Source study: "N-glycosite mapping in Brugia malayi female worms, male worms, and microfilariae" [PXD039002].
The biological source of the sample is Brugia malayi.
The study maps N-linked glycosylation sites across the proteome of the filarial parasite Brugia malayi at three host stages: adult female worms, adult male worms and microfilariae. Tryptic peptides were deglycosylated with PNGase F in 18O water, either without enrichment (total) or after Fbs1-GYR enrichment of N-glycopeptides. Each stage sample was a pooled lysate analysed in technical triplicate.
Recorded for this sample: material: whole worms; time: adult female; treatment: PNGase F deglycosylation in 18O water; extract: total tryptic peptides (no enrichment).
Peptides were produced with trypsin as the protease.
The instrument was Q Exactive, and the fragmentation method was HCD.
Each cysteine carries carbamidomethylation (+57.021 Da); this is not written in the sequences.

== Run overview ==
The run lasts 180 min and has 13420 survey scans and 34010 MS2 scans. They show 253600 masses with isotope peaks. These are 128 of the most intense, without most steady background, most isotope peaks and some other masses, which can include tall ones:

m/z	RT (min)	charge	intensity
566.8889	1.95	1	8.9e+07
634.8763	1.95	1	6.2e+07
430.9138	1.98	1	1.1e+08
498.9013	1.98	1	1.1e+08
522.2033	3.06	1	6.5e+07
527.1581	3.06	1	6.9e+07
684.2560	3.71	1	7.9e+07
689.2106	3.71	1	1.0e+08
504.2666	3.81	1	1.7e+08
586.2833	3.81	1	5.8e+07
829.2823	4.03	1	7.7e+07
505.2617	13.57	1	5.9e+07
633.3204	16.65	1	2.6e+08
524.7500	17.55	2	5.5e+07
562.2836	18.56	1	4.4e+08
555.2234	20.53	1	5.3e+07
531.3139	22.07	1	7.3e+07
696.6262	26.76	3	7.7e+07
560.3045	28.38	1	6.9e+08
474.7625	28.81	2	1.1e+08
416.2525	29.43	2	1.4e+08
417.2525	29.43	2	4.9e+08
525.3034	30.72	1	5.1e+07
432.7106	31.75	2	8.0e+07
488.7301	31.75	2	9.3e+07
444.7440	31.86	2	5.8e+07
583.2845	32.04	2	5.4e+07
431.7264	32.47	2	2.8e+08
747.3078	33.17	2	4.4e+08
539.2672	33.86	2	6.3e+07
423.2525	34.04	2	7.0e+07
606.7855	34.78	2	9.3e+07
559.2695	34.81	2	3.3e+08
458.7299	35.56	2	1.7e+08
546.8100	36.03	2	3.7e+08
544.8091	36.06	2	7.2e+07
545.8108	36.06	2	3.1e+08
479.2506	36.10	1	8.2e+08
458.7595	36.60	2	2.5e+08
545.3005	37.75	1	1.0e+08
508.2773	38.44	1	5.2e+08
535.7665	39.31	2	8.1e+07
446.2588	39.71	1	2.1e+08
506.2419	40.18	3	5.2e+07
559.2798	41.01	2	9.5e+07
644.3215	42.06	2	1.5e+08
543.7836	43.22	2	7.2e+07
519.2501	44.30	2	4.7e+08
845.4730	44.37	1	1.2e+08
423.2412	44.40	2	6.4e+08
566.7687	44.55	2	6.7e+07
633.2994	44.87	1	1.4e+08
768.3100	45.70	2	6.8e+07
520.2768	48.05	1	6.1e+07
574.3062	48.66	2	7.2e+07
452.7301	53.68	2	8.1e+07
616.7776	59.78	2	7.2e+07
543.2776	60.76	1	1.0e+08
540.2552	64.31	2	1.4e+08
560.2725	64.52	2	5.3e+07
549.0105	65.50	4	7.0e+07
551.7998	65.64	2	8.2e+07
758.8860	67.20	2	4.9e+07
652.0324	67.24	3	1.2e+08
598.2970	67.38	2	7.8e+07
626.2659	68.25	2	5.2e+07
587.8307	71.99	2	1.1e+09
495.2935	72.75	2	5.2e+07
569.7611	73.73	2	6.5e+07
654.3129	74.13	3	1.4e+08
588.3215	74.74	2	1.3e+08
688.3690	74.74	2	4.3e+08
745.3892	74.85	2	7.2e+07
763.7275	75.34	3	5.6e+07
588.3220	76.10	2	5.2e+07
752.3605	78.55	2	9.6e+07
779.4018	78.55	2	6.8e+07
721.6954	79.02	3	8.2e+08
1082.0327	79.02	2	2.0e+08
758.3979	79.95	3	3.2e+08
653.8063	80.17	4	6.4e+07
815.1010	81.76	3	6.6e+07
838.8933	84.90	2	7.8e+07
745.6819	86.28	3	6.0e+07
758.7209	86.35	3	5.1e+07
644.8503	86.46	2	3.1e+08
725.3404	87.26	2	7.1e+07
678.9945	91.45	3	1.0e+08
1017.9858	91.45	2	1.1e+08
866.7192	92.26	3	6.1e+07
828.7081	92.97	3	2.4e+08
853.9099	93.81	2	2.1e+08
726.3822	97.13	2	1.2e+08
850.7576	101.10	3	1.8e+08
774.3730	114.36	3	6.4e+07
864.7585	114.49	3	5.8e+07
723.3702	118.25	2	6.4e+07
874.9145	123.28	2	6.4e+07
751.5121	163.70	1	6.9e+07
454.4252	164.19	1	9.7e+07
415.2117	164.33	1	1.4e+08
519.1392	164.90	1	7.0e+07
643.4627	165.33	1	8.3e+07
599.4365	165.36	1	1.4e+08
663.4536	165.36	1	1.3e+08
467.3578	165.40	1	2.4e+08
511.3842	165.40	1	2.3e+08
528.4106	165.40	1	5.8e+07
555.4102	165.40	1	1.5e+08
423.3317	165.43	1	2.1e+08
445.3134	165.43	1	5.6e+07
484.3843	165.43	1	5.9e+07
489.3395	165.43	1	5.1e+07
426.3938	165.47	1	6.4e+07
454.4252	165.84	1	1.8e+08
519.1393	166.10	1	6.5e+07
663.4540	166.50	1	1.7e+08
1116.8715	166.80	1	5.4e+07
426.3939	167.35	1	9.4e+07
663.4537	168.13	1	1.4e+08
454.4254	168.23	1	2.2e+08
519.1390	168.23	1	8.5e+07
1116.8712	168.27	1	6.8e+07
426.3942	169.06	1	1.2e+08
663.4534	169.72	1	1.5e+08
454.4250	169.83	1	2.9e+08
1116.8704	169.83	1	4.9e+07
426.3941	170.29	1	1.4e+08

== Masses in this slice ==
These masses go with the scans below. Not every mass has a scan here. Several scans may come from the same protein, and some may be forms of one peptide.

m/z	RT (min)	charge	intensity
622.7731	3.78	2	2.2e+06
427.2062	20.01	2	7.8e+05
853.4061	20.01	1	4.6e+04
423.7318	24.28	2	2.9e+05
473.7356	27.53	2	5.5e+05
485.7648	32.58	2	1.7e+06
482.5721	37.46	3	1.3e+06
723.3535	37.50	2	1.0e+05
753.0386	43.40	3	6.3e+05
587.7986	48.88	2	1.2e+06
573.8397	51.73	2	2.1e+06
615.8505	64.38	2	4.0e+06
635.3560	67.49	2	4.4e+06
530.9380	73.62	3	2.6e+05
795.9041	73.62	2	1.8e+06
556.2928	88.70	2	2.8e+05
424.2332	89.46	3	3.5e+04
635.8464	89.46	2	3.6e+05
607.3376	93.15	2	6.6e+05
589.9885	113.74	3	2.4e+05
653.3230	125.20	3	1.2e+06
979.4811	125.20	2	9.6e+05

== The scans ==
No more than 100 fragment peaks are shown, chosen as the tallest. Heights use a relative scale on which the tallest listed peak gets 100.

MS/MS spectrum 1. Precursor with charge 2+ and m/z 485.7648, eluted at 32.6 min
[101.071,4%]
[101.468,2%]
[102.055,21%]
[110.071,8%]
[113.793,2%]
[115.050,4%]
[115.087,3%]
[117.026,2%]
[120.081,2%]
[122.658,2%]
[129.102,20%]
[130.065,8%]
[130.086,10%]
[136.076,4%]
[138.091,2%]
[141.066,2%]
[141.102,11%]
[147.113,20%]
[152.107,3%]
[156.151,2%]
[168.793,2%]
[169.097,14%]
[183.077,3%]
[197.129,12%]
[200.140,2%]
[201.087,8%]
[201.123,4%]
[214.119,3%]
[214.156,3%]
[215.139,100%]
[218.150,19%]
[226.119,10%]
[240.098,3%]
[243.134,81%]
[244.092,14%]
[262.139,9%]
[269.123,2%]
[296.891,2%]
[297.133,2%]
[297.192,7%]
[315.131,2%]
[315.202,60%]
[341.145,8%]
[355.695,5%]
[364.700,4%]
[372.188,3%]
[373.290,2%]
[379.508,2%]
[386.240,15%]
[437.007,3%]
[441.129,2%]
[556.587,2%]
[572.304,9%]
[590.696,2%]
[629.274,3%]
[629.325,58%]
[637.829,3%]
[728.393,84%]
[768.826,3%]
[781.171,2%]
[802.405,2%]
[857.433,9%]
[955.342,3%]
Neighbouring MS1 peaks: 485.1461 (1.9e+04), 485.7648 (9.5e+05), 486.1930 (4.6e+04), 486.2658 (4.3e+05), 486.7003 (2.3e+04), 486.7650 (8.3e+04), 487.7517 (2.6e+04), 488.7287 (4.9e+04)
Matched peaks: 102.055 E immonium, 115.050 GG internal, 129.102 y1-H2O, 130.086 y1-NH3, 141.102 AP-CO internal, 147.113 y1, 169.097 AP internal, 183.077 EA-H2O internal, 200.140 y2-H2O, 201.087 EA internal, 201.123 y2-NH3, 214.119 VGG internal, 215.139 a2, 218.150 y2, 243.134 b2, 244.092 GGE internal, 297.192 y3-H2O, 315.131 GGEA internal, 315.202 y3, 355.695 y8-H2O 2+, 364.700 y8 2+, 386.240 y4, 572.304 y6, 629.325 y7, 728.393 y8, 857.433 y9
Best hit: LEVGGEAPAK
Confidence in the match: 0.99

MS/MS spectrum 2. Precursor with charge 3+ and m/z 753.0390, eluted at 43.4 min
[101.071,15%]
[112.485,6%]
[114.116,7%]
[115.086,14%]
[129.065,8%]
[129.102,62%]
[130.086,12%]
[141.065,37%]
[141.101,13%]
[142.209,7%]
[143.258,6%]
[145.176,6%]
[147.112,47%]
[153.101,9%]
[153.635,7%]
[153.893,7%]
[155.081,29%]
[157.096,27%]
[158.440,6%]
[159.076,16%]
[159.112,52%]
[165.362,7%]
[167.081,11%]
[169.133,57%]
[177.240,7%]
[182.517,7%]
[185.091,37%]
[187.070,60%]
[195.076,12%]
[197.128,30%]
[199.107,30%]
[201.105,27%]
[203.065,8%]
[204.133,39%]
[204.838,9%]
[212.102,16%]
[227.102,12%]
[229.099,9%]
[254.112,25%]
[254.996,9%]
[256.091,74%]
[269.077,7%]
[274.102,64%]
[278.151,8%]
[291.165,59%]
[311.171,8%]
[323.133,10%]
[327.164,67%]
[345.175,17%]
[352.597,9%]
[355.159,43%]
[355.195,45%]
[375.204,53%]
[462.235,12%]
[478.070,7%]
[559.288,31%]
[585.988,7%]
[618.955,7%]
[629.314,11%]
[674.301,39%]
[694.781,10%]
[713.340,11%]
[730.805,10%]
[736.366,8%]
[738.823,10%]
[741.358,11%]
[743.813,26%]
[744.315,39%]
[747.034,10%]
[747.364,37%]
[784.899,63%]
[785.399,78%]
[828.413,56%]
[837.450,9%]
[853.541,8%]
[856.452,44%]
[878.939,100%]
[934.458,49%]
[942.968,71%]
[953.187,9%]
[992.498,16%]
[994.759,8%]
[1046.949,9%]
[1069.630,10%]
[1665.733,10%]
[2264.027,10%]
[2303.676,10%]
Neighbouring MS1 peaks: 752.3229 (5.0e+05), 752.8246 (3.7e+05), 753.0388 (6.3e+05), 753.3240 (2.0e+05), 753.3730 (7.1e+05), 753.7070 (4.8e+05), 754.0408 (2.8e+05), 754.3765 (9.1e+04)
Matched peaks: 101.071 Q immonium, 129.102 y1-H2O, 130.086 y1-NH3, 147.112 y1, 157.096 SP-CO internal, 159.076 a2, 167.081 SP-H2O internal, 169.133 PV-CO internal, 185.091 SP internal, 187.070 b2, 197.128 PV internal, 199.107 TP internal, 201.105 PM-CO internal, 203.065 DS internal, 227.102 PE internal, 229.099 PM internal, 256.091 b3-H2O, 274.102 b3, 278.151 y2, 355.159 b4-H2O, 355.195 PEK internal, 375.204 y3, 462.235 y4, 559.288 y5, 736.366 y14 2+, 747.034 precursor-H2O 3+, 747.364 precursor-NH3 3+, 784.899 y15 2+, 785.399 y15 2+ M+1, 828.413 y16 2+, 856.452 y8, 878.939 y17 2+, 934.458 y18-NH3 2+, 942.968 y18 2+, 992.498 y19 2+
Best hit: ADSVQTSPSSSPEKPVTPSPMK
Confidence in the match: 0.99

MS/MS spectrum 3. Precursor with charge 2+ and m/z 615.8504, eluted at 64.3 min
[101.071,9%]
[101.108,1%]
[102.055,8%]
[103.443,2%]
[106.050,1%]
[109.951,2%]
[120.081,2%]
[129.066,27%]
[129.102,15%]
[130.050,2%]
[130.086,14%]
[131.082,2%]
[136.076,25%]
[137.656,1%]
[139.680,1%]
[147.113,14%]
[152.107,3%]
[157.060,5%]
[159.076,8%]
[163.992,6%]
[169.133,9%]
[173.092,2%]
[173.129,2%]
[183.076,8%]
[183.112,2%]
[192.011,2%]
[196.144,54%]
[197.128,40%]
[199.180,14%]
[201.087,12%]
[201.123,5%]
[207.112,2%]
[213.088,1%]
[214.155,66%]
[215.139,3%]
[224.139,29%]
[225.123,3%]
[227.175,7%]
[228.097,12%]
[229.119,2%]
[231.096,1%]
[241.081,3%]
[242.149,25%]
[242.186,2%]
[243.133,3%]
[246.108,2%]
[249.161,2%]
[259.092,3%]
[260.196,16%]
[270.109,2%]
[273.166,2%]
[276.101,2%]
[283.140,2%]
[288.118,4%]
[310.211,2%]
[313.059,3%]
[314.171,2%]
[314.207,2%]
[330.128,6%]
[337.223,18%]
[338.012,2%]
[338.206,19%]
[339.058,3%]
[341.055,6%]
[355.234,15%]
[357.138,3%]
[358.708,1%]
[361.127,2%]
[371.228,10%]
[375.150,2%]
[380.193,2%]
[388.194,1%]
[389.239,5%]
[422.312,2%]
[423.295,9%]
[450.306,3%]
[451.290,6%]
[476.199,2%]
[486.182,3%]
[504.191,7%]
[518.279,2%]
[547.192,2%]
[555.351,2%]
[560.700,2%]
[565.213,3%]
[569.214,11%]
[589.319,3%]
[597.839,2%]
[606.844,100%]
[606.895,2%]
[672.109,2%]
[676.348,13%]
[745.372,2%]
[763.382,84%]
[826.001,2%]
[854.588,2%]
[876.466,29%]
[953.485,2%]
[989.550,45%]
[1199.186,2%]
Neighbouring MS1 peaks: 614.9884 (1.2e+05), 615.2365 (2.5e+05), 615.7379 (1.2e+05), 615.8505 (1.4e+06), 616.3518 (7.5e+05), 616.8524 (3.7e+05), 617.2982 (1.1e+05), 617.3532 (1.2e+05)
Matched peaks: 101.071 a1, 101.108 K immonium, 102.055 E immonium, 129.102 y1-H2O, 130.086 y1-NH3, 131.082 SA-CO internal, 147.113 y1, 159.076 SA internal, 173.092 AE-CO internal, 173.129 IS-CO internal, 183.076 AE-H2O internal, 183.112 IS-H2O internal, 199.180 IL-CO internal, 201.087 AE internal, 201.123 IS internal, 214.155 a2, 215.139 EL-CO internal, 224.139 b2-H2O, 225.123 b2-NH3, 227.175 IL internal, 228.097 SSA-H2O internal, 231.096 EE-CO internal, 241.081 EE-H2O internal, 242.149 b2, 242.186 y2-H2O, 243.133 EL internal, 246.108 SSA internal, 259.092 EE internal, 260.196 y2, 270.109 SAE-H2O internal, 288.118 SAE internal, 314.207 LIS internal, 330.128 AEE internal, 337.223 b3-H2O, 338.206 b3-NH3, 355.234 b3, 371.228 y3-H2O, 375.150 SSAE internal, 389.239 y3, 450.306 b4-H2O, 451.290 b4-NH3, 518.279 y4, 555.351 b5, 589.319 y5, 606.844 precursor-H2O 2+, 676.348 y6, 745.372 y7-H2O, 763.382 y7, 876.466 y8, 953.485 b9-H2O, 989.550 y9
Best hit: QILISSAEELK
Confidence in the match: 0.99

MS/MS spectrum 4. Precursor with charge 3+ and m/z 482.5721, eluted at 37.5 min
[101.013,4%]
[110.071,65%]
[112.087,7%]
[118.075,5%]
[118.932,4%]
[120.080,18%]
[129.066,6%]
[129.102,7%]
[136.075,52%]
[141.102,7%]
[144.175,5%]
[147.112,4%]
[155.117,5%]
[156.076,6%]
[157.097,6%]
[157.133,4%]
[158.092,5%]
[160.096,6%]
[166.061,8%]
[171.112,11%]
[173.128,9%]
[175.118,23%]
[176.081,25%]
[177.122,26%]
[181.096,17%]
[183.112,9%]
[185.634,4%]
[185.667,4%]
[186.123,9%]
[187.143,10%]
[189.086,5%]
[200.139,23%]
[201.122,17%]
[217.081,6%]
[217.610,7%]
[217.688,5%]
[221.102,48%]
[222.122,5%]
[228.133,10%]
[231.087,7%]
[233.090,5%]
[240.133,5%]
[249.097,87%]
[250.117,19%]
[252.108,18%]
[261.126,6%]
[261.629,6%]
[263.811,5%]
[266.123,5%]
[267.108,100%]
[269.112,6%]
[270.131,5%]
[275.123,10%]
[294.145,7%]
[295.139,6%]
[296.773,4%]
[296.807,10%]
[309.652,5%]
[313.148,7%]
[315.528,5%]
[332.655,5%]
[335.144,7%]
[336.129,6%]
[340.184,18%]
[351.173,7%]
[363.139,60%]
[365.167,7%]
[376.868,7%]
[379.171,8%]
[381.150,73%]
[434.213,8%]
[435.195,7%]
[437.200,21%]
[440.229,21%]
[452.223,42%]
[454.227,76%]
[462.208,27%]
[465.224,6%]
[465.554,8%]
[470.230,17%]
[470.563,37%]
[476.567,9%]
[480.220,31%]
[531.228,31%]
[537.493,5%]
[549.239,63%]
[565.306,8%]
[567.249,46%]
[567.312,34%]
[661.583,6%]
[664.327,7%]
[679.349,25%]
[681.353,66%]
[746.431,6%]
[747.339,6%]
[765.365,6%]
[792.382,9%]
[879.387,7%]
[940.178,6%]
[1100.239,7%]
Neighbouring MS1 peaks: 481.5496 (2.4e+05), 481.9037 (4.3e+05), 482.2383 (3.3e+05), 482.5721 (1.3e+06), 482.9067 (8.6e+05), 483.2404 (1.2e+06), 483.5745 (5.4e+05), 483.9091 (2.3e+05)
Matched peaks: 110.071 H immonium, 112.087 R-NH3 immonium, 136.075 Y immonium, 158.092 y1-NH3, 175.118 y1, 200.139 NI-CO internal, 228.133 NI internal, 249.097 b2-H2O, 252.108 HN internal, 267.108 b2, 275.123 b5-H2O 2+, 295.139 PTN-H2O internal, 313.148 PTN internal, 332.655 b6 2+, 351.173 HNV internal, 363.139 b3-H2O, 381.150 b3, 434.213 y3-H2O, 435.195 y3-NH3, 452.223 y3, 462.208 b4-H2O, 480.220 b4, 549.239 b5-H2O, 565.306 y4, 567.249 b5, 679.349 y5, 747.339 b7-H2O, 879.387 b8
Best hit: EHNVSPTNINYR at M+2
Confidence in the match: 0.99

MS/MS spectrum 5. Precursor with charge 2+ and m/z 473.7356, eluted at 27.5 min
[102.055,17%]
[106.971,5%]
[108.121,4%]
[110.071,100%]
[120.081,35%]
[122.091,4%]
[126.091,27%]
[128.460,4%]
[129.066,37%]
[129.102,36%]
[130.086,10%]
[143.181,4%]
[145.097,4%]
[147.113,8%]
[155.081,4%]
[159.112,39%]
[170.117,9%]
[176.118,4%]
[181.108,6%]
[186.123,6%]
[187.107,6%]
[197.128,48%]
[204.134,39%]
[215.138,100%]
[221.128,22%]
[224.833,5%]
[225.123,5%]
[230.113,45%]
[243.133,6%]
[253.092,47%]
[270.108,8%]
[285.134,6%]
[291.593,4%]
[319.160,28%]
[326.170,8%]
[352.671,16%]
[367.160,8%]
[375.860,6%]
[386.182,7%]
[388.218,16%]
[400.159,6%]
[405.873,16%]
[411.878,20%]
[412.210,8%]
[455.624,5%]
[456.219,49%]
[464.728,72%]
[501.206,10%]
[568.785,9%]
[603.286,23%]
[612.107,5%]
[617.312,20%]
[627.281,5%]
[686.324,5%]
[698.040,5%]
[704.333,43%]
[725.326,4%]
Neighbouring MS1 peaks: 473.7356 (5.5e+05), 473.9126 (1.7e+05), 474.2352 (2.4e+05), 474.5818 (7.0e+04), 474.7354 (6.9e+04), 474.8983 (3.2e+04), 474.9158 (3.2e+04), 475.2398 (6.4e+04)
Matched peaks: 102.055 a1, 110.071 H immonium, 120.081 F immonium, 129.102 y1-H2O, 130.086 y1-NH3, 147.113 y1, 186.123 y2-H2O, 187.107 y2-NH3, 204.134 y2, 215.138 a2, 225.123 b2-H2O, 243.133 b2, 253.092 HD internal, 285.134 FH internal, 319.160 y3, 326.170 b3-H2O, 352.671 y6 2+, 386.182 TFH internal, 400.159 FHD internal, 456.219 y4, 464.728 precursor-H2O 2+, 501.206 TFHD internal, 603.286 y5, 686.324 y6-H2O, 704.333 y6, 725.326 b6-H2O
Best hit: EITFHDGK
Confidence in the match: 0.99

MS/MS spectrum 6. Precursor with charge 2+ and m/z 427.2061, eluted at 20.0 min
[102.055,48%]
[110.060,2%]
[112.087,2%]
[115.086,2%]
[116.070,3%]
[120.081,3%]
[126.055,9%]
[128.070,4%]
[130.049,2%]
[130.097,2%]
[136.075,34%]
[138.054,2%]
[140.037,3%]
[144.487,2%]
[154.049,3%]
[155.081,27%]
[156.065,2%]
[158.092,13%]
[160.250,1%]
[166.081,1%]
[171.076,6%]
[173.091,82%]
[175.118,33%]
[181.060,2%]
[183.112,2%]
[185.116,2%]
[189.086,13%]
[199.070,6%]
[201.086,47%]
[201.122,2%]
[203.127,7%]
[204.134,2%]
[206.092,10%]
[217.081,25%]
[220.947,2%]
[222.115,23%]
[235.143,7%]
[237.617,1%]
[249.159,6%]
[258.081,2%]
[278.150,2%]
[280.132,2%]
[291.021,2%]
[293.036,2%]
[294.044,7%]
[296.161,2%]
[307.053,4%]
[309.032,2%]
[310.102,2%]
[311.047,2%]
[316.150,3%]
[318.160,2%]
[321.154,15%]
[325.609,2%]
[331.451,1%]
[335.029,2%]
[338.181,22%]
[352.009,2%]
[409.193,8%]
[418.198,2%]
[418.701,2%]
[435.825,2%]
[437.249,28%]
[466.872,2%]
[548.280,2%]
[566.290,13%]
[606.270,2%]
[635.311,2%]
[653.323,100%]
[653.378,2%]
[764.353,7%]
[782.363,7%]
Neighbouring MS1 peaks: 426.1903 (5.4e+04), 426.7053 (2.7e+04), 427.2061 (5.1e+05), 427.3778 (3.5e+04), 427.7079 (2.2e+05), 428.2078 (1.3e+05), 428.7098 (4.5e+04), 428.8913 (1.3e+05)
Matched peaks: 102.055 E immonium, 112.087 R-NH3 immonium, 136.075 Y immonium, 158.092 y1-NH3, 173.091 a2, 175.118 y1, 189.086 ES-CO internal, 199.070 ES-H2O internal, 201.086 b2, 217.081 ES internal, 316.150 SEV internal, 318.160 y5-H2O 2+, 321.154 y2-NH3, 338.181 y2, 418.198 precursor-H2O 2+, 437.249 y3, 548.280 y4-H2O, 566.290 y4, 635.311 y5-H2O, 653.323 y5, 764.353 y6-H2O, 782.363 y6
Best hit: AESEVYR
Confidence in the match: 0.99

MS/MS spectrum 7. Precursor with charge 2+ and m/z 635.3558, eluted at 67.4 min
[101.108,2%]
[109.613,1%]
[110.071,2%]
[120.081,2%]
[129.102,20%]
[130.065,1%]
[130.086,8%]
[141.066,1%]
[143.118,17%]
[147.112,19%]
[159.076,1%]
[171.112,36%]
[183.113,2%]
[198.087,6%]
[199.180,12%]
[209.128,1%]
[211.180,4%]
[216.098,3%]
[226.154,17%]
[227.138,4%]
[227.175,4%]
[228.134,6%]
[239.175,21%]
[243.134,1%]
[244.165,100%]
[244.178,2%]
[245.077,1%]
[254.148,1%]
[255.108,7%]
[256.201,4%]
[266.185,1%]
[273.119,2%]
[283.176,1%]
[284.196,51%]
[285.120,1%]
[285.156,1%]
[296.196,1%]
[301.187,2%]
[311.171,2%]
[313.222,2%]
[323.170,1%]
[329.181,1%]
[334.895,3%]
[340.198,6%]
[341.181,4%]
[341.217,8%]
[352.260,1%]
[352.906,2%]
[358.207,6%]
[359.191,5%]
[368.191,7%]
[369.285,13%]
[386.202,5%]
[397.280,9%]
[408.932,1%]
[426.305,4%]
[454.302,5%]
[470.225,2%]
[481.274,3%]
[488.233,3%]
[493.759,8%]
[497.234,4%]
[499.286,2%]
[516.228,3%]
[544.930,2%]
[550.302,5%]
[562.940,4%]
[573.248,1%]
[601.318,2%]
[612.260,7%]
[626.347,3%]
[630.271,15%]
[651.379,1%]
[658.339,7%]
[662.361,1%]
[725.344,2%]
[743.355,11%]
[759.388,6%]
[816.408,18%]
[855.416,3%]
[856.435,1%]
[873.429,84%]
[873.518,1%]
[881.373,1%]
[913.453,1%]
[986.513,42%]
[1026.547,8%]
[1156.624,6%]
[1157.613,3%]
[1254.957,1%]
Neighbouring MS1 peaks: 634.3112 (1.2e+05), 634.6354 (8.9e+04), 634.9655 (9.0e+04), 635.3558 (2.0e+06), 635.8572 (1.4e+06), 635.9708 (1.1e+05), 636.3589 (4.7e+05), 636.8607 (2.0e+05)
Matched peaks: 101.108 K immonium, 129.102 y1-H2O, 130.086 y1-NH3, 141.066 GT-H2O internal, 143.118 a2, 147.112 y1, 159.076 GT internal, 171.112 b2, 198.087 GGT-H2O internal, 199.180 II-CO internal, 216.098 GGT internal, 226.154 y2-H2O, 227.138 y2-NH3, 227.175 II internal, 228.134 IGG internal, 243.134 LE internal, 244.165 y2, 245.077 ED internal, 256.201 a3, 266.185 b3-H2O, 273.119 GGTG internal, 284.196 b3, 329.181 IGGT internal, 341.181 y3-H2O, 341.217 GIIG internal, 359.191 y3, 369.285 a4, 397.280 b4, 426.305 a5, 454.302 b5, 470.225 y4-H2O, 488.233 y4, 493.759 y10 2+, 550.302 y11 2+, 601.318 y5, 626.347 precursor-H2O 2+, 651.379 b8-H2O, 658.339 y6, 759.388 y7, 816.408 y8, 855.416 y9-H2O, 873.429 y9, 986.513 y10, 1026.547 b11, 1156.624 y12
Best hit: IGIIGGTGLEDPK
Confidence in the match: 0.99

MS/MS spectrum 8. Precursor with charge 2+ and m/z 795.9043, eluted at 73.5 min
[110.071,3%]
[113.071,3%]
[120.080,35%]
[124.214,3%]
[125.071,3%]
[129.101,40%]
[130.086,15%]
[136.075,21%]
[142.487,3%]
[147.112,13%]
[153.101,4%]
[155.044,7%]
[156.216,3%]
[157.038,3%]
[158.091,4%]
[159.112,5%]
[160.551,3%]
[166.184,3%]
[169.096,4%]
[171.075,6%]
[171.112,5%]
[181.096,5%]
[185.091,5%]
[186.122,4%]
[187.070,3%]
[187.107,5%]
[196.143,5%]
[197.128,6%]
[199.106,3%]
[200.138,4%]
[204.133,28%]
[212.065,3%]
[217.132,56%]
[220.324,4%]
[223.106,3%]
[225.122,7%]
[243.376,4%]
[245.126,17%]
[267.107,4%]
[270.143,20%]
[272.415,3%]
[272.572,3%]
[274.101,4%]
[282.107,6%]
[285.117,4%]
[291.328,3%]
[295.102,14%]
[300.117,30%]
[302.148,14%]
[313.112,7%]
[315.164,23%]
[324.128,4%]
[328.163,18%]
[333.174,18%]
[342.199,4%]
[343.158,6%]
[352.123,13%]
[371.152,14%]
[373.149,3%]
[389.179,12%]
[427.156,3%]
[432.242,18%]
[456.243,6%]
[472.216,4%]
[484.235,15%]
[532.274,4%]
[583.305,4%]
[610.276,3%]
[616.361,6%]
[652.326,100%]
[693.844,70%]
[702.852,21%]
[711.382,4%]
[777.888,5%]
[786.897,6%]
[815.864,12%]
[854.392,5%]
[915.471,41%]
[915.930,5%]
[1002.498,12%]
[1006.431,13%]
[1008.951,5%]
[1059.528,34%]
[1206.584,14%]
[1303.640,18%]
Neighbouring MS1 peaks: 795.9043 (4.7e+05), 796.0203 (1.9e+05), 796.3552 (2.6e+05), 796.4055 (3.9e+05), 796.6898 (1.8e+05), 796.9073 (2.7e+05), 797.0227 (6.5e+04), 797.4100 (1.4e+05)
Matched peaks: 120.080 F immonium, 129.101 y1-H2O, 130.086 y1-NH3, 147.112 y1, 159.112 a2, 169.096 b2-H2O, 171.112 TP-CO internal, 181.096 TP-H2O internal, 185.091 SP internal, 186.122 y2-H2O, 187.070 DA internal, 187.107 b2, 199.106 TP internal, 204.133 y2, 217.132 PF-CO internal, 245.126 PF internal, 270.143 b3-H2O, 274.101 SDA internal, 282.107 PSD-H2O internal, 300.117 PSD internal, 302.148 PFG internal, 315.164 y3-H2O, 333.174 y3, 342.199 LVE internal, 371.152 PSDA internal, 389.179 PFGS internal, 432.242 y4, 484.235 PSDAL internal, 532.274 b5, 583.305 PSDALV internal, 616.361 y6, 652.326 y13 2+, 693.844 y14-H2O 2+, 702.852 y14 2+, 786.897 precursor-H2O 2+, 915.471 y9, 1002.498 y10, 1059.528 y11, 1206.584 y12, 1303.640 y13
Best hit: VSTPFGSPSDALVEGK
Confidence in the match: 0.99

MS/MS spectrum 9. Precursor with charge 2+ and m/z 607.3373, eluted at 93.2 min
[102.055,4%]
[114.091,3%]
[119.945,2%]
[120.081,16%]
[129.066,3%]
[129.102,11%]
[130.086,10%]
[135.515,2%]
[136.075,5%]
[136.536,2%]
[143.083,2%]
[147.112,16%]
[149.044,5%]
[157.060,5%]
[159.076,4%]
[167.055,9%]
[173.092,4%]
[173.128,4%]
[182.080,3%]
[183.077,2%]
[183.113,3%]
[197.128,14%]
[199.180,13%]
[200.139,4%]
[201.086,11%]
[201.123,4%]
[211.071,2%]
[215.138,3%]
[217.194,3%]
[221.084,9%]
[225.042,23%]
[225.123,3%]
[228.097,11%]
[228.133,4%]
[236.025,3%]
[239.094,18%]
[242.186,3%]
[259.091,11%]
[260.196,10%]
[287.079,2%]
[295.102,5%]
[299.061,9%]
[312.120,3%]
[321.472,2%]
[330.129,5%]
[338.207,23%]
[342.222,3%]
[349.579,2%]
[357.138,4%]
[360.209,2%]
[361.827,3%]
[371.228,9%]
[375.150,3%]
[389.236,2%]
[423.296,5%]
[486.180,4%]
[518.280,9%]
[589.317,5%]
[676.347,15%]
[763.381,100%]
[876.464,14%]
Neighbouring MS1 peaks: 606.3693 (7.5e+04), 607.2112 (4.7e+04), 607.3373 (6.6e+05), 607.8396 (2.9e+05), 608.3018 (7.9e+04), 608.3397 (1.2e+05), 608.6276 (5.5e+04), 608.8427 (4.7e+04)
Compared with scan 3, this peptide measures about 17.03 Da lighter. The peaks in common include scan 3's y1, y2, y3, y4, y5, y6, y7 and y8. Shifted by that mass: that scan's b2 to 225.123, b3 to 338.207.
Matched peaks: 102.055 E immonium, 129.102 y1-H2O, 130.086 y1-NH3, 147.112 y1, 159.076 SA internal, 173.092 AE-CO internal, 173.128 IS-CO internal, 183.077 AE-H2O internal, 183.113 IS-H2O internal, 197.128 a2, 201.086 AE internal, 201.123 IS internal, 225.123 b2, 242.186 y2-H2O, 259.091 EE internal, 260.196 y2, 312.120 AEE-H2O internal, 330.129 AEE internal, 338.207 b3, 371.228 y3-H2O, 375.150 SSAE internal, 389.236 y3, 518.280 y4, 589.317 y5, 676.347 y6, 763.381 y7, 876.464 y8
Best hit: [Gln->pyro-Glu]-QILISSAEELK
Confidence in the match: 0.99

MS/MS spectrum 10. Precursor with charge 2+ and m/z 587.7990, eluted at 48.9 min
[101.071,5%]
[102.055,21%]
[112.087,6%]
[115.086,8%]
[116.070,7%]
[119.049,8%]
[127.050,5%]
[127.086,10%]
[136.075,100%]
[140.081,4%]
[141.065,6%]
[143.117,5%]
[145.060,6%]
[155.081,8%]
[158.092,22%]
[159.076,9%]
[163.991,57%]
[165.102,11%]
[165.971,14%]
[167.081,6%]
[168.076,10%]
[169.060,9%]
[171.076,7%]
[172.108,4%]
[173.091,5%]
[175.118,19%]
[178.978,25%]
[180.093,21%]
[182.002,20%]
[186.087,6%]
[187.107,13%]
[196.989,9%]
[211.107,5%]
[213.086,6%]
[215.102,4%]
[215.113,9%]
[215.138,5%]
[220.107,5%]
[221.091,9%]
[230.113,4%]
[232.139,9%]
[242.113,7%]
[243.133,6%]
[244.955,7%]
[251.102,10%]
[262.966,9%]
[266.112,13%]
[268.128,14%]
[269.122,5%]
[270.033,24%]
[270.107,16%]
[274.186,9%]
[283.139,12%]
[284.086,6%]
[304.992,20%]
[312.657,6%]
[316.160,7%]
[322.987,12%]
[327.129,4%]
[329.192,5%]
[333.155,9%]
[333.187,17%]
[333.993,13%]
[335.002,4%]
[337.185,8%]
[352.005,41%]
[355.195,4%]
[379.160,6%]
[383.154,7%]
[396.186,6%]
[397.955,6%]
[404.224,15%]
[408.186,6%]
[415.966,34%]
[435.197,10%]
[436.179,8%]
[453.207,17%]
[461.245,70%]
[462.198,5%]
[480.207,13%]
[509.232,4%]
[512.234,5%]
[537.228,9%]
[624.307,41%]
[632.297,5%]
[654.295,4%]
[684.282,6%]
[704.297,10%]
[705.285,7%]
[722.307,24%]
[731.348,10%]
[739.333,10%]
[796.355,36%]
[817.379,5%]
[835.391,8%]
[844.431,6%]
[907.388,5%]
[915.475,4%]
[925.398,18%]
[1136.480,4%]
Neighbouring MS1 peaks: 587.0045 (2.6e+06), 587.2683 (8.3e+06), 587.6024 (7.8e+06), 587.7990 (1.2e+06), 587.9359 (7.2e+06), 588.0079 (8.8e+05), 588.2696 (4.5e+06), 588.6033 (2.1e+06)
Matched peaks: 102.055 E immonium, 112.087 R-NH3 immonium, 141.065 b2-H2O, 158.092 y1-NH3, 159.076 b2, 175.118 y1, 242.113 b3-H2O, 329.192 y3, 731.348 y6, 844.431 y7, 915.475 y8
Best hit: TGTAICIEGPR
Confidence in the match: 0.90

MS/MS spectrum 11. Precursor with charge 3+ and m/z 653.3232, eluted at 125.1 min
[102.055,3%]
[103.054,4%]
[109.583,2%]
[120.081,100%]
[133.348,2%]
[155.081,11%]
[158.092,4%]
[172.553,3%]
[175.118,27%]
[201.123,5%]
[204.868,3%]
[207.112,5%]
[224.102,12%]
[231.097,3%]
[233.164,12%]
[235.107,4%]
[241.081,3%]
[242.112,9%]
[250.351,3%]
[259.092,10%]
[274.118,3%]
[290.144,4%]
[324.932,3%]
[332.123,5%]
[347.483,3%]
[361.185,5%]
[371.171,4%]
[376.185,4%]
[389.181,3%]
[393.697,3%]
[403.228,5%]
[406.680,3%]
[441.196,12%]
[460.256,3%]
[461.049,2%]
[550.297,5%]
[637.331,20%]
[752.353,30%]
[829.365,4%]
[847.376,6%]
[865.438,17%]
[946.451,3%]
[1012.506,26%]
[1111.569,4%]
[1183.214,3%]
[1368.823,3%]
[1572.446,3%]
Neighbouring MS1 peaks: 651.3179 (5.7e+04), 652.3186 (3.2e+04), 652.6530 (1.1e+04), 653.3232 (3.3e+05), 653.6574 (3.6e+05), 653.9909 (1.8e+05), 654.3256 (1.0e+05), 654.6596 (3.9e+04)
Matched peaks: 102.055 a1, 120.081 F immonium, 155.081 PG internal, 158.092 y1-NH3, 175.118 y1, 201.123 VT internal, 207.112 SF-CO internal, 224.102 PGS-H2O internal, 231.097 a2, 235.107 SF internal, 241.081 b2-H2O, 242.112 PGS internal, 259.092 b2, 290.144 y2, 376.185 FLD internal, 389.181 PGSF internal, 403.228 y3, 441.196 b4-H2O, 550.297 y4, 637.331 y5, 752.353 y6, 829.365 b8-H2O, 847.376 b8, 865.438 y7, 946.451 b9, 1012.506 y8, 1111.569 y9
Best hit: EEVTPGSFVFLDSFIDR
Confidence in the match: 0.99

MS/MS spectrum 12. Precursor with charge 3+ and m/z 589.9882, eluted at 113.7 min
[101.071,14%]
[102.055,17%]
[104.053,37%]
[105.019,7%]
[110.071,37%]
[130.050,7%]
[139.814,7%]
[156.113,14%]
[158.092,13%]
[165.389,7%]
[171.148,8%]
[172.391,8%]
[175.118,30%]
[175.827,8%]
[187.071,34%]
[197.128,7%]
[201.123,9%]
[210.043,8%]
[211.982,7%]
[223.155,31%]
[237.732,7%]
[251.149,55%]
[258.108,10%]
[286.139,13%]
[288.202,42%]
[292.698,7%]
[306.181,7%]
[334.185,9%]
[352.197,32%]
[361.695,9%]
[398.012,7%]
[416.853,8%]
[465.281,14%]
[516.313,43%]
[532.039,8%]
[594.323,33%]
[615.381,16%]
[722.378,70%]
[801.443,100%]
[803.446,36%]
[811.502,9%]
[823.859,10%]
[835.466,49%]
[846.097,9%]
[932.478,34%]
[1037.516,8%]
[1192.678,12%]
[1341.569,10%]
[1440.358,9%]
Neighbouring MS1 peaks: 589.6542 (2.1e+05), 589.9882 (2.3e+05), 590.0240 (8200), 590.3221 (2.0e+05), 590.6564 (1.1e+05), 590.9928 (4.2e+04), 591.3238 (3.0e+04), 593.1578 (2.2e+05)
Matched peaks: 101.071 Q immonium, 102.055 E immonium, 104.053 M immonium, 110.071 H immonium, 158.092 y1-NH3, 175.118 y1, 187.071 GE internal, 223.155 a2, 251.149 b2, 258.108 EQ internal, 286.139 GEV internal, 288.202 y2, 334.185 b3-H2O, 352.197 b3, 361.695 b6 2+, 465.281 b4, 516.313 y4, 594.323 b5, 615.381 y5, 722.378 b6, 801.443 y7, 835.466 b7, 932.478 y8
Best hit: HLTLEQLMGEVVELR at M+1
Confidence in the match: 0.99

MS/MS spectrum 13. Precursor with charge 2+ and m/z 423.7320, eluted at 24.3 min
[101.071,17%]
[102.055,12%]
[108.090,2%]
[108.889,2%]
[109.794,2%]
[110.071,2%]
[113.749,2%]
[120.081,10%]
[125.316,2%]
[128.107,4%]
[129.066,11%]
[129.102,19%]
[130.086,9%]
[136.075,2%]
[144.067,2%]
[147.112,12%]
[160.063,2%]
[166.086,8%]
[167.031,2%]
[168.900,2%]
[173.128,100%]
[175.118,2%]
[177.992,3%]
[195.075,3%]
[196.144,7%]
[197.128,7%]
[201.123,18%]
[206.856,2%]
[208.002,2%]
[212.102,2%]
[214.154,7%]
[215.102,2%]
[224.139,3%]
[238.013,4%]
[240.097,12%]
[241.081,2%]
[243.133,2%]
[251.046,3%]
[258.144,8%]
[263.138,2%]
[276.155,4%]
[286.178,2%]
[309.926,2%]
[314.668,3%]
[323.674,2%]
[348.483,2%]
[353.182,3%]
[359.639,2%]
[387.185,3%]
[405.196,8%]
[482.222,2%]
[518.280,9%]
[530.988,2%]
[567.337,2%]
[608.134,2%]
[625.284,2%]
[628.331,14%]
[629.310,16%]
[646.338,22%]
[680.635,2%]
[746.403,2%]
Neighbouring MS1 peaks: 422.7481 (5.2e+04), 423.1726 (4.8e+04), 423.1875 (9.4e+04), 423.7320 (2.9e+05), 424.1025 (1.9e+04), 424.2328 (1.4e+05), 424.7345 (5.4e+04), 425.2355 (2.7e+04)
Matched peaks: 101.071 Q immonium, 102.055 E immonium, 129.102 y1-H2O, 130.086 y1-NH3, 147.112 y1, 173.128 a2, 201.123 b2, 243.133 IE internal, 258.144 y2-H2O, 276.155 y2, 314.668 y5-H2O 2+, 323.674 y5 2+, 387.185 y3-H2O, 405.196 y3, 518.280 y4, 628.331 y5-H2O, 629.310 y5-NH3, 646.338 y5
Best hit: TVQIEEK
Confidence in the match: 0.99

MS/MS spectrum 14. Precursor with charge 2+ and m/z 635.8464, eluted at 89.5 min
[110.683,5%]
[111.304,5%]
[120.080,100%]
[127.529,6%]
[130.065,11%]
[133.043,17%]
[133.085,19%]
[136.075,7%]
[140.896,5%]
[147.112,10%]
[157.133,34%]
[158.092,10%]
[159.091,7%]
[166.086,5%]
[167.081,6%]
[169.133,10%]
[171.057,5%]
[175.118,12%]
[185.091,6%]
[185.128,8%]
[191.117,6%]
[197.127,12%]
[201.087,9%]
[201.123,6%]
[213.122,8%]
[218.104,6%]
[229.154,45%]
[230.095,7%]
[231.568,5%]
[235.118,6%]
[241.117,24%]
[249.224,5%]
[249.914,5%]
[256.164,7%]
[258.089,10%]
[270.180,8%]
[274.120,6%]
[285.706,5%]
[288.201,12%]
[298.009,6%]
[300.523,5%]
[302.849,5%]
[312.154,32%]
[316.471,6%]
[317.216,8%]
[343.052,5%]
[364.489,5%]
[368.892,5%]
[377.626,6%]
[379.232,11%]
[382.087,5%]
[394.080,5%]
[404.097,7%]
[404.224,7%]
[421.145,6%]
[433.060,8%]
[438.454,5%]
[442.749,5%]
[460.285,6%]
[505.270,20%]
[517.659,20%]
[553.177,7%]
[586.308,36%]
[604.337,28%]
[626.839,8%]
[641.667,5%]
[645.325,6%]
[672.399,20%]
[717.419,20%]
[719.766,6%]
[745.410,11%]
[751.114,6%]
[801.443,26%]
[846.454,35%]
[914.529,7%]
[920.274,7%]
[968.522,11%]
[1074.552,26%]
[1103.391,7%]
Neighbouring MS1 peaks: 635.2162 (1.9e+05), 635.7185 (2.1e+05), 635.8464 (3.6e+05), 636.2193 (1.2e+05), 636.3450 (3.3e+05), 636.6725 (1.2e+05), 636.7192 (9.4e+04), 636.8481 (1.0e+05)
Matched peaks: 133.043 C(cam) immonium, 158.092 y1-NH3, 169.133 a2, 175.118 y1, 197.127 b2, 288.201 y2, 586.308 y10 2+, 626.839 precursor-H2O 2+, 672.399 y6, 801.443 y7, 914.529 y8, 1074.552 y9
Best hit: VPCLEALAELR
Confidence in the match: 0.99

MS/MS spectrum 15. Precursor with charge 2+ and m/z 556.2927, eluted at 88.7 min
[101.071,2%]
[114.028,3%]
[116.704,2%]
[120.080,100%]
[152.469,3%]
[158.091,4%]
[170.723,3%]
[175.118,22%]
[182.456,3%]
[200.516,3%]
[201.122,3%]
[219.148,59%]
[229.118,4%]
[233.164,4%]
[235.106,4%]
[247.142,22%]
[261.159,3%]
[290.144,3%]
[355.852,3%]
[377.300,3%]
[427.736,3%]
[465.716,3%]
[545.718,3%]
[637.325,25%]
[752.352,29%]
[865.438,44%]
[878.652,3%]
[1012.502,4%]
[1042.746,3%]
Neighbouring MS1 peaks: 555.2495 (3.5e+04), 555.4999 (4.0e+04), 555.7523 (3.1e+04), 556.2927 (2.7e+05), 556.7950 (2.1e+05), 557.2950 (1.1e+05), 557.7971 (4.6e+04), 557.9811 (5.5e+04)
Relative to scan 11, this peptide measures about 846.38 Da lighter. Shared peaks include scan 11's y1, y2, y5, y6, y7 and y8.
Matched peaks: 120.080 F immonium, 158.091 y1-NH3, 175.118 y1, 201.122 LD-CO internal, 219.148 a2, 229.118 LD internal, 233.164 FL-CO internal, 235.106 SF internal, 247.142 b2, 261.159 FL internal, 290.144 y2, 637.325 y5, 752.352 y6, 865.438 y7, 1012.502 y8
Best hit: VFLDSFIDR
Confidence in the match: 0.99

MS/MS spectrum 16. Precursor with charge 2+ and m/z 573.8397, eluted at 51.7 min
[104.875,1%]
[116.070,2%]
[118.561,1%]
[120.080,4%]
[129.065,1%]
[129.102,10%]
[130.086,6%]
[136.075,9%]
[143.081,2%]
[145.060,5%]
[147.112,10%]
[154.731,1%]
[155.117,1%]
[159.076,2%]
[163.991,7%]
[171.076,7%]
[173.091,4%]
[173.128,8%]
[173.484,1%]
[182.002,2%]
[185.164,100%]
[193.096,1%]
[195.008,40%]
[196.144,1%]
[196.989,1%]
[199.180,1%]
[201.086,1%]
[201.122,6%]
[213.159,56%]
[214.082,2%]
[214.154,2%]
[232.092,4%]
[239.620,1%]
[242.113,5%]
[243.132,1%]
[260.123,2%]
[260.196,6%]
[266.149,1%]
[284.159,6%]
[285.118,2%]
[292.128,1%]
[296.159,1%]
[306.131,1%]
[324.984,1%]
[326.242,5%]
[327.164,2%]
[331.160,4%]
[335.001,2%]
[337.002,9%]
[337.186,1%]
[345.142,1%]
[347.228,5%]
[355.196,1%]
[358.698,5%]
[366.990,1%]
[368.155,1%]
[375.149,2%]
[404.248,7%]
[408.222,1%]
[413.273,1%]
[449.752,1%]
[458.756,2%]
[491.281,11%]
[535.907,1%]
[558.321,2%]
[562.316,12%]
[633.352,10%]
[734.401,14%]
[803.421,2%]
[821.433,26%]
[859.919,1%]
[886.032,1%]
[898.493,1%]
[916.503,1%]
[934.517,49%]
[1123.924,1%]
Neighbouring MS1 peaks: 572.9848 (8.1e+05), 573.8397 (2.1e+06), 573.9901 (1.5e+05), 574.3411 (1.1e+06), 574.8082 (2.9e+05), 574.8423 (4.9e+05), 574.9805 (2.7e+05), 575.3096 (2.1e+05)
Matched peaks: 129.102 y1-H2O, 130.086 y1-NH3, 143.081 AA internal, 145.060 SG internal, 147.112 y1, 159.076 AS internal, 173.091 TA internal, 173.128 LS-CO internal, 185.164 a2, 201.122 LS internal, 213.159 b2, 214.082 SGS-H2O internal, 232.092 SGS internal, 242.113 STA-H2O internal, 260.123 STA internal, 260.196 y2, 326.242 b3, 331.160 STAA internal, 347.228 y3, 358.698 y8-H2O 2+, 404.248 y4, 413.273 b4, 458.756 y10-H2O 2+, 491.281 y5, 562.316 y6, 633.352 y7, 734.401 y8, 803.421 y9-H2O, 821.433 y9, 916.503 y10-H2O, 934.517 y10
Best hit: VILSTAASGSLK
Confidence in the match: 0.99

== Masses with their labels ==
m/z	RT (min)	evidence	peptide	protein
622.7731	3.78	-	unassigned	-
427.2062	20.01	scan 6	AESEVYR	S-methyl-5'-thioadenosine phosphorylase (A0A0K0J2R9)
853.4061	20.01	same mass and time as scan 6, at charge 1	AESEVYR	S-methyl-5'-thioadenosine phosphorylase (A0A0K0J2R9)
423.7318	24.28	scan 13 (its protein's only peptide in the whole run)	TVQIEEK	Bma-unc-59 (rests on one peptide)
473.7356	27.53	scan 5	EITFHDGK	S-methyl-5'-thioadenosine phosphorylase (A0A0K0J2R9)
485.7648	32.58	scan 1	LEVGGEAPAK	bma-dlst-1.2
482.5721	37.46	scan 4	EHNVSPTNINYR at M+2	S-methyl-5'-thioadenosine phosphorylase (A0A0K0J2R9)
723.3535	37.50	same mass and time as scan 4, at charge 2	EHNVSPTNINYR at M+2	S-methyl-5'-thioadenosine phosphorylase (A0A0K0J2R9)
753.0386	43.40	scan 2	ADSVQTSPSSSPEKPVTPSPMK	bma-dlst-1.2
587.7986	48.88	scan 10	TGTAICIEGPR	S-methyl-5'-thioadenosine phosphorylase (A0A0K0J2R9)
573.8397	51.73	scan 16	VILSTAASGSLK	S-methyl-5'-thioadenosine phosphorylase (A0A0K0J2R9)
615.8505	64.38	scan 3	QILISSAEELK	S-methyl-5'-thioadenosine phosphorylase (A0A0K0J2R9)
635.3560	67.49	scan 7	IGIIGGTGLEDPK	S-methyl-5'-thioadenosine phosphorylase (A0A0K0J2R9)
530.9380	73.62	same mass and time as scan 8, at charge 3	VSTPFGSPSDALVEGK	S-methyl-5'-thioadenosine phosphorylase (A0A0K0J2R9)
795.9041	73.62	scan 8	VSTPFGSPSDALVEGK	S-methyl-5'-thioadenosine phosphorylase (A0A0K0J2R9)
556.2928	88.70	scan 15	VFLDSFIDR	S-methyl-5'-thioadenosine phosphorylase (A0A0K0J2R9)
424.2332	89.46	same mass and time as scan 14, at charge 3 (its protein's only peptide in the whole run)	VPCLEALAELR	DZF family protein (A0A4E9FG77) (rests on one peptide)
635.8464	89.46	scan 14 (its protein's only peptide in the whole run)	VPCLEALAELR	DZF family protein (A0A4E9FG77) (rests on one peptide)
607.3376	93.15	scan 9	[Gln->pyro-Glu]-QILISSAEELK	S-methyl-5'-thioadenosine phosphorylase (A0A0K0J2R9)
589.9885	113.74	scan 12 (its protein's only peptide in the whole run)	HLTLEQLMGEVVELR at M+1	Bma-unc-59 (rests on one peptide)
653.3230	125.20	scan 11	EEVTPGSFVFLDSFIDR	S-methyl-5'-thioadenosine phosphorylase (A0A0K0J2R9)
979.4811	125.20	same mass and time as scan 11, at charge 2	EEVTPGSFVFLDSFIDR	S-methyl-5'-thioadenosine phosphorylase (A0A0K0J2R9)

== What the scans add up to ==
- Scans 1 and 2: 2 peptides of Dihydrolipoyllysine-residue succinyltransferase component of 2-oxoglutarate dehydrogenase complex, mitochondrial (bma-dlst-1.2, A0A0H5S9A3). These scans cover residues 146-155 and 174-195 of its 460 residues.
- Scans 3, 4, 5, 6, 7, 8, 9, 10, 11, 15 and 16: 10 peptides of S-methyl-5'-thioadenosine phosphorylase (Bm1716, A0A0K0J2R9). These scans cover residues 5-17, 27-42, 57-68, 81-109, 114-121, 143-153, 159-169 and 174-180 of its 283 residues.
- Scans 12 and 13: 2 peptides of Septin (Bma-unc-59, A0A0J9YBV4). These scans cover residues 107-113 and 403-417 of its 449 residues.